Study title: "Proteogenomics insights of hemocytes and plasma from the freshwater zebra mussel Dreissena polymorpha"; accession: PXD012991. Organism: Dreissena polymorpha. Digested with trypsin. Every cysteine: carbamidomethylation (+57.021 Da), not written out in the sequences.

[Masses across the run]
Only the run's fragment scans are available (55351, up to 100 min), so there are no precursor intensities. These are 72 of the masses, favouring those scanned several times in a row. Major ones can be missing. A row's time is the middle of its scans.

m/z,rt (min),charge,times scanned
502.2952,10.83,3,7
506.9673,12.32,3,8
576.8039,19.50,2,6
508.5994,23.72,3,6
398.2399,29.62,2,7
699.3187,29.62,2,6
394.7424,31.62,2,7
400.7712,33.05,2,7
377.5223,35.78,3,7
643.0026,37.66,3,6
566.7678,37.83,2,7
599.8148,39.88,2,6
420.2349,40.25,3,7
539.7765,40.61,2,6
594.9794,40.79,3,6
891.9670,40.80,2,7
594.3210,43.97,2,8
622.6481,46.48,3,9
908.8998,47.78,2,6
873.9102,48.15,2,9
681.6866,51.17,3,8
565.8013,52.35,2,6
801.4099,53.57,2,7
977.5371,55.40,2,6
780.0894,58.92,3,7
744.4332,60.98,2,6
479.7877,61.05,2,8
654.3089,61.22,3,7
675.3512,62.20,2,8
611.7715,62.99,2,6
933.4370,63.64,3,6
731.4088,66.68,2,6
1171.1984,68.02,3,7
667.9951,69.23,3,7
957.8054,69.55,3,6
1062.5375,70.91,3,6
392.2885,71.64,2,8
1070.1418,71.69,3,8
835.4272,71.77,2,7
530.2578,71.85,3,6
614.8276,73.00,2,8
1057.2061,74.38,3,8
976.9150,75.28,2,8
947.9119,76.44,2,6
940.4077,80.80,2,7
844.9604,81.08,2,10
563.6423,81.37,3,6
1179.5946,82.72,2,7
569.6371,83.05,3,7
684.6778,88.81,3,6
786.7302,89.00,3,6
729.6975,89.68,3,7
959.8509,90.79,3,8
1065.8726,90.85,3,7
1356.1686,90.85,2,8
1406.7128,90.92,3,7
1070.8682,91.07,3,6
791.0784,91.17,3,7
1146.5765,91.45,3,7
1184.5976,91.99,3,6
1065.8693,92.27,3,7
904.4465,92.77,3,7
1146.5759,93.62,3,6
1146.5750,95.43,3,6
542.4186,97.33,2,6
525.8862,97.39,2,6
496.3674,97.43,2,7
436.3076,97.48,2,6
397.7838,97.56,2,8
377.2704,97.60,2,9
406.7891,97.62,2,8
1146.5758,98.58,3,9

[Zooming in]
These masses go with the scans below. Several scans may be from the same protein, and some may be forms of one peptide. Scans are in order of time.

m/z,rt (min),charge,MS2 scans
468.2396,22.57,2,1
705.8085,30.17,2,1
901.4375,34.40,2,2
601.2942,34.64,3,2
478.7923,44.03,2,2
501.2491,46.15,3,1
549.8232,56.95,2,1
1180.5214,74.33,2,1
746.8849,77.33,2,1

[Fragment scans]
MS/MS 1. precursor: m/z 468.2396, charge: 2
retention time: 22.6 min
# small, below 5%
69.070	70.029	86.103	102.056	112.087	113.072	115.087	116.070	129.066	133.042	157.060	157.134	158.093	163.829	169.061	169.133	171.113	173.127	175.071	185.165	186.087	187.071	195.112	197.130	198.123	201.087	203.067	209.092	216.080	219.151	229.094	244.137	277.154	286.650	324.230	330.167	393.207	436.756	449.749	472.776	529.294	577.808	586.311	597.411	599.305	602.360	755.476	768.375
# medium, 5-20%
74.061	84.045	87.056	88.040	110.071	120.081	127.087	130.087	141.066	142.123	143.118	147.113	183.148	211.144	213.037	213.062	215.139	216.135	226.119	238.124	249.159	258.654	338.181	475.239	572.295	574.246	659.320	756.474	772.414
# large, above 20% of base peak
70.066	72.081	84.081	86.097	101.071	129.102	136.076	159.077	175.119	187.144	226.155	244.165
Annotated peaks: 175.119: y1, 338.181: y2, 475.239: y3, 572.295: y4, 286.650: y4(2+), 659.320: y5, 330.167: y5(2+), 772.414: y6, 277.154: b2, 158.093: y1-NH3, 249.159: a2, 70.066: imm(P), 86.097: imm(L/I), 110.071: imm(H), 112.087: imm(R-NH3), 136.076: imm(Y)
Likeliest peptide: YLSPHYR [0.99]
From: 26S proteasome non-ATPase regulatory subunit 6 (DPMN_118312, A0A9D4GGJ0)

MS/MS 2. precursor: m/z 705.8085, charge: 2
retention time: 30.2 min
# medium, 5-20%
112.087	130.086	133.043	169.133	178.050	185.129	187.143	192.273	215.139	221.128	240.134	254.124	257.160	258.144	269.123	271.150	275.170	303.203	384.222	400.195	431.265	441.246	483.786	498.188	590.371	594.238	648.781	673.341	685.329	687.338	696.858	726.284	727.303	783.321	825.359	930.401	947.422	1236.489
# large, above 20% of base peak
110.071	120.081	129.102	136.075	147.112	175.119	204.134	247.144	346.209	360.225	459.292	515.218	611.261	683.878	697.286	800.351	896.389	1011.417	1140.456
Annotated peaks: 175.119: y1, 611.261: y4, 726.284: y5, 825.359: y6, 896.389: y7, 1011.417: y8, 1140.456: y9, 648.781: y10(2+), 271.150: b2, 400.195: b3, 515.218: b4, 685.329: b6, 800.351: b7, 947.422: b8, 1236.489: b10, 594.238: y4-NH3, 254.124: b2-NH3, 498.188: b4-NH3, 783.321: b7-NH3, 930.401: b8-NH3, 697.286: parent-NH3(2+), 112.087: imm(R-NH3), 120.081: imm(F), 133.043: imm(C(cam))
Likeliest peptide: NREDAVDFCER [0.99]
From: NADH dehydrogenase [ubiquinone] iron-sulfur protein 4, mitochondrial (DPMN_113720, A0A9D4KIR6)

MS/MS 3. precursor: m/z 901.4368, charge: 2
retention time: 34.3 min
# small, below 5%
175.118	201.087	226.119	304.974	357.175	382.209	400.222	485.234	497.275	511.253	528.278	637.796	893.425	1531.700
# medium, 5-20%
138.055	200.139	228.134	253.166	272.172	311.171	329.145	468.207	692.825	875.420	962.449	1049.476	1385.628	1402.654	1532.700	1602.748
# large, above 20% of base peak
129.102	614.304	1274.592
Annotated peaks: 175.118: y1, 272.172: y2, 614.304: y6, 875.420: y9, 962.449: y10, 1049.476: y11, 1274.592: y13, 637.796: y13(2+), 1402.654: y14, 1531.700: y15, 1602.748: y16, 200.139: b2, 400.222: b4, 528.278: b5, 1385.628: y14-NH3, 692.825: y14-H2O(2+), 253.166: b3-H2O, 382.209: b4-H2O, 511.253: b5-NH3, 201.087: AE internal, 226.119: QP internal, 329.145: AEQ internal, 1532.700: y15 13C
Likeliest peptide: AKAEQPQSSGGFPGGMPR [0.99]
From: STI1 domain-containing protein (DPMN_115484, A0A9D4QSI4)

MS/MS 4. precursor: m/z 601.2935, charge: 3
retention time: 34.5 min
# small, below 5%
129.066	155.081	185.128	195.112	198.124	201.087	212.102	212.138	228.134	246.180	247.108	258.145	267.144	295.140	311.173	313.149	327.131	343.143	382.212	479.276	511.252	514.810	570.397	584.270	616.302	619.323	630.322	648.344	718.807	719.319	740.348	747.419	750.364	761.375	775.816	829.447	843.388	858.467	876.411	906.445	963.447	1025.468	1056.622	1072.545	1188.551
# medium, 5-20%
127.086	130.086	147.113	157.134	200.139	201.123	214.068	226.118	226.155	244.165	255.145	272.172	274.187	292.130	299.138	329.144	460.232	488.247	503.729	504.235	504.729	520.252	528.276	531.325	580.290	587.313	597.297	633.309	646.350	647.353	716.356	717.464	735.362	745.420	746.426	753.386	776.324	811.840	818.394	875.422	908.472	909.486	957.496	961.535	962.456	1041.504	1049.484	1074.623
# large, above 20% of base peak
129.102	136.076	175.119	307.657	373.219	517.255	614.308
The same neutral mass as scan 3, in a different charge state and at about the same time. Shared peaks include that scan's b2, b5, y1, y2, y6, y9, y10 and y11.
Annotated peaks: 175.119: y1, 272.172: y2, 460.232: y4, 517.255: y5, 614.308: y6, 307.657: y6(2+), 761.375: y7, 818.394: y8, 875.422: y9, 962.456: y10, 1049.484: y11, 200.139: b2, 528.276: b5, 753.386: b7, 1041.504: b11, 255.145: y2-NH3, 127.086: b3-H2O(2+), 382.212: b4-H2O, 511.252: b5-NH3, 212.102: PGG internal, 295.140: PQS-H2O internal, 313.149: PQS internal, 329.144: AEQ internal, 343.143: PGGM internal
Likeliest peptide: AKAEQPQSSGGFPGGMPR [0.99]
From: STI1 domain-containing protein (DPMN_115484, A0A9D4QSI4)

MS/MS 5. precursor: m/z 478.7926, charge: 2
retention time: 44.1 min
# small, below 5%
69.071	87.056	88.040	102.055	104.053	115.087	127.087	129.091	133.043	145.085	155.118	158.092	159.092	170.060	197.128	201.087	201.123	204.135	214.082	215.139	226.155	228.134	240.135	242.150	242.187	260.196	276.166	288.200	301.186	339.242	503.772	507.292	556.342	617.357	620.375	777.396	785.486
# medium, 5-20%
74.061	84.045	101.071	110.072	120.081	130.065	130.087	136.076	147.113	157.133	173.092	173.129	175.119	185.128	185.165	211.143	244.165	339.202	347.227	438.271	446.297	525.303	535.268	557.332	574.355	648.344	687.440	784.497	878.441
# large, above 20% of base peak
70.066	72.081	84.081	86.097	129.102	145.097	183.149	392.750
Annotated peaks: 147.113: y1, 260.196: y2, 347.227: y3, 446.297: y4, 574.355: y5, 687.440: y6, 784.497: y7, 392.750: y7(2+), 173.092: b2, 129.102: y1-H2O, 130.087: y1-NH3, 242.187: y2-H2O, 215.139: y4-NH3(2+), 556.342: y5-H2O, 557.332: y5-NH3, 74.061: a1, 145.097: a2, 242.150: a3, 173.129: SI-CO internal, 183.149: PL-CO internal, 201.123: SI internal, 211.143: PL internal, 228.134: QV internal, 339.202: PLQ internal, 438.271: PLQV internal, 525.303: PLQVS internal, 70.066: imm(P), 72.081: imm(V), 84.045: imm(Q-NH3), 84.081: imm(K-NH3), 86.097: imm(L/I), 101.071: imm(Q)
Likeliest peptide: TAPLQVSIK [0.99]
From: RRM domain-containing protein (DPMN_147545, A0A9D4IZE8)

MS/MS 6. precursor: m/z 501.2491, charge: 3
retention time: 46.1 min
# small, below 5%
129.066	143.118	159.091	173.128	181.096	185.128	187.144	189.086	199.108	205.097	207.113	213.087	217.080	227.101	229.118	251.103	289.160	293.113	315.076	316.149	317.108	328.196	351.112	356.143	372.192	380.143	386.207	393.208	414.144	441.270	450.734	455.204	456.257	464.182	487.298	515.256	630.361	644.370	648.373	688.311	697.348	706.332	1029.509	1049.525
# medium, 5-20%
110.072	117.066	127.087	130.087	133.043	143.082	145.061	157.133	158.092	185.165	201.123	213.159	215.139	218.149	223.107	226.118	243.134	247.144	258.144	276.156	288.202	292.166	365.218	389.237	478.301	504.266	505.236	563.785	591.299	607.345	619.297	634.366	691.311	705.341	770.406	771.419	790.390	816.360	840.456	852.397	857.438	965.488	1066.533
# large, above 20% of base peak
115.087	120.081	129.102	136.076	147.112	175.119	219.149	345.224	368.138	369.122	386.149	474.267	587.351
Annotated peaks: 175.119: y1, 288.202: y2, 487.298: y4, 634.366: y5, 771.419: y6, 450.734: y7(2+), 1029.509: y8, 515.256: y8(2+), 563.785: y9(2+), 247.144: b2, 158.092: y1-NH3, 619.297: y10-H2O(2+), 219.149: a2, 356.143: EPE internal, 110.072: imm(H), 120.081: imm(F)
Likeliest peptide: FVEPEEHFQAIR [0.90]
From: Piezo-type mechanosensitive ion channel component (DPMN_169677, A0A9D4DY65)
Likely also present: AAYKTLFNSDIEK [z=3] - 143.082: b2, 147.112: y1, 276.156: y2, 389.237: y3, 504.266: y4, 591.299: y5, 648.373: b6, 705.341: y6, 965.488: y8, 1066.533: y9

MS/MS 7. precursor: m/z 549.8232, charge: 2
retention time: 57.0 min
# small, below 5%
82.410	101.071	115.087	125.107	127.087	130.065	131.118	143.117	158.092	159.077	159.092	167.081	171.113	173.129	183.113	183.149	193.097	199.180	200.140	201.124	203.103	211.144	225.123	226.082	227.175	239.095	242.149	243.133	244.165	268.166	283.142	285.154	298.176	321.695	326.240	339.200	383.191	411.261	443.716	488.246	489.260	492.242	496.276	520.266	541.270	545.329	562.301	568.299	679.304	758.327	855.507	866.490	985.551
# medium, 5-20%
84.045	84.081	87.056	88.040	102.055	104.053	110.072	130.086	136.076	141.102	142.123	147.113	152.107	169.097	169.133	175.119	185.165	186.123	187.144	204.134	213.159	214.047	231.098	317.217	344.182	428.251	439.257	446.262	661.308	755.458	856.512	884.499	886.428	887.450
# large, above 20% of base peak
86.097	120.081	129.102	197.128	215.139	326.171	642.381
Annotated peaks: 147.113: y1, 204.134: y2, 317.217: y3, 446.262: y4, 545.329: y5, 642.381: y6, 321.695: y6(2+), 755.458: y7, 884.499: y8, 985.551: y9, 215.139: b2, 344.182: b3, 129.102: y1-H2O, 130.086: y1-NH3, 186.123: y2-H2O, 428.251: y4-H2O, 866.490: y8-H2O, 197.128: b2-H2O, 326.171: b3-H2O, 439.257: b4-H2O, 187.144: a2, 143.117: IG-CO internal, 171.113: IG internal, 183.149: IP-CO internal, 203.103: TE-CO internal, 211.144: IP internal, 225.123: EI-H2O internal, 231.098: TE internal, 243.133: EI internal, 496.276: PVEIG internal, 84.045: imm(E-H2O), 84.081: imm(K-NH3), 86.097: imm(L/I), 102.055: imm(E)
Likeliest peptide: LTEIPVEIGK [0.99]
From: Disease resistance R13L4/SHOC-2-like LRR domain-containing protein (DPMN_183038, A0A9D4DFC6)

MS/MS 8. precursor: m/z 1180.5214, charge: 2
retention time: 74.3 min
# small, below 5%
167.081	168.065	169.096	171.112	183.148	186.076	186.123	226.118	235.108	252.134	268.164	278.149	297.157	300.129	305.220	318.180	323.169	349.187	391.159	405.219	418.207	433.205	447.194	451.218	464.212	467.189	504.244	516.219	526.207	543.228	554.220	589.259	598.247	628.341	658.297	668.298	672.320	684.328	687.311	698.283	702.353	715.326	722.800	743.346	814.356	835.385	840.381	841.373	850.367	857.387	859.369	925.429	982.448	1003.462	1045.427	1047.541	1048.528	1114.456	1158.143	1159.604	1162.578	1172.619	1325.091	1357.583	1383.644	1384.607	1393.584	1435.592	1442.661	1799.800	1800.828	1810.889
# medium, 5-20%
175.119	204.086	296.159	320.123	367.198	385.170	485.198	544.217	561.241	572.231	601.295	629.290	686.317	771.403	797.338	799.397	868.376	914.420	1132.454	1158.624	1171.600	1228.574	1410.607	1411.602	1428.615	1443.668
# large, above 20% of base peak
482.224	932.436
Annotated peaks: 451.218: y4, 835.385: y8, 932.436: y9, 1003.462: y10, 1228.574: y12, 1799.800: y19, 447.194: b6, 561.241: b7, 658.297: b8, 715.326: b9, 859.369: b11, 1045.427: b13, 1132.454: b14, 1357.583: b16, 1428.615: b17, 433.205: y4-H2O, 914.420: y9-H2O, 543.228: b7-H2O, 544.217: b7-NH3, 698.283: b9-NH3, 841.373: b11-H2O, 1114.456: b14-H2O, 1410.607: b17-H2O, 1411.602: b17-NH3, 169.096: AP internal, 171.112: GI internal, 226.118: PQ internal, 278.149: PPT-H2O internal, 296.159: PPT internal, 297.157: PQA internal, 300.129: GGAN internal, 318.180: FGI internal, 320.123: DFG internal, 367.198: APPT internal, 385.170: PTAD internal, 391.159: ADFG internal, 482.224: PPTAD internal, 485.198: PGGSGE internal, 589.259: PTADFG internal, 629.290: PPTADF internal
Likeliest peptide: FGGGGANPGGSGESPQAPPTADFGID [0.90]
From: STI1 domain-containing protein (DPMN_115484, A0A9D4QSI4)

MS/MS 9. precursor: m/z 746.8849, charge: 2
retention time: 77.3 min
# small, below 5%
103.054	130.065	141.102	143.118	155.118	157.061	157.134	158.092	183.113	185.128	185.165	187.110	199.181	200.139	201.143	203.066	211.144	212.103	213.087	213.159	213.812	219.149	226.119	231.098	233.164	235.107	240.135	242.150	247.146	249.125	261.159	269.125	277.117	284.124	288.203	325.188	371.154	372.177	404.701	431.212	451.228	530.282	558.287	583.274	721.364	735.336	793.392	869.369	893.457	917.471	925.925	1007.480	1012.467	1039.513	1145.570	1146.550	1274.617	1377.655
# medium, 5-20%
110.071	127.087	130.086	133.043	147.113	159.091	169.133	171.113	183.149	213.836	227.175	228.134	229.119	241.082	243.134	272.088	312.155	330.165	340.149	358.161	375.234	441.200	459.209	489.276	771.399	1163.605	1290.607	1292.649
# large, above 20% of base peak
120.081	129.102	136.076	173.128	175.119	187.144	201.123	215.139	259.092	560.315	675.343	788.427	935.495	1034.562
Annotated peaks: 175.119: y1, 288.203: y2, 375.234: y3, 489.276: y4, 560.315: y5, 675.343: y6, 788.427: y7, 935.495: y8, 1034.562: y9, 1163.605: y10, 1292.649: y11, 201.123: b2, 330.165: b3, 459.209: b4, 158.092: y1-NH3, 771.399: y7-NH3, 183.113: b2-H2O, 312.155: b3-H2O, 441.200: b4-H2O, 173.128: a2, 431.212: a4, 215.139: LE-CO internal, 219.149: VF-CO internal, 229.119: EV internal, 231.098: EE-CO internal, 233.164: FL-CO internal, 241.082: EE-H2O internal, 243.134: LE internal, 247.146: VF internal, 259.092: EE internal, 261.159: FL internal, 340.149: EEV-H2O internal, 358.161: EEV internal, 372.177: LEE internal, 120.081: imm(F)
Likeliest peptide: SLEEVFLDANSIR [0.99]
From: Disease resistance R13L4/SHOC-2-like LRR domain-containing protein (DPMN_183038, A0A9D4DFC6)

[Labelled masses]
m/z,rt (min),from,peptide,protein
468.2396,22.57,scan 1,YLSPHYR,26S proteasome non-ATPase regulatory subunit 6 (A0A9D4GGJ0)
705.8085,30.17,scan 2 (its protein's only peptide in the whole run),NREDAVDFCER,"NADH dehydrogenase [ubiquinone] iron-sulfur protein 4, mitochondrial (A0A9D4KIR6) (rests on one peptide)"
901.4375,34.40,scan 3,AKAEQPQSSGGFPGGMPR,STI1 domain-containing protein (A0A9D4QSI4)
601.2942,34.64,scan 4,AKAEQPQSSGGFPGGMPR,STI1 domain-containing protein (A0A9D4QSI4)
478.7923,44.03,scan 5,TAPLQVSIK,RRM domain-containing protein (A0A9D4IZE8)
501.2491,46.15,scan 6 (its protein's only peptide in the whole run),FVEPEEHFQAIR,Piezo-type mechanosensitive ion channel component (A0A9D4DY65) (rests on one peptide)
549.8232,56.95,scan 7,LTEIPVEIGK,Disease resistance R13L4/SHOC-2-like LRR domain-containing protein (A0A9D4DFC6)
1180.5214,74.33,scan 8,FGGGGANPGGSGESPQAPPTADFGID,STI1 domain-containing protein (A0A9D4QSI4)
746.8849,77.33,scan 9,SLEEVFLDANSIR,Disease resistance R13L4/SHOC-2-like LRR domain-containing protein (A0A9D4DFC6)

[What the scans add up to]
- Scans 3, 4 and 8: 2 peptides of STI1 domain-containing protein (DPMN_115484, A0A9D4QSI4). These scans cover residues 116-133 and 221-246 of its 246 residues.
- Scans 7 and 9: 2 peptides of Disease resistance R13L4/SHOC-2-like LRR domain-containing protein (DPMN_183038, A0A9D4DFC6). These scans cover residues 38-50 and 326-335 of its 732 residues.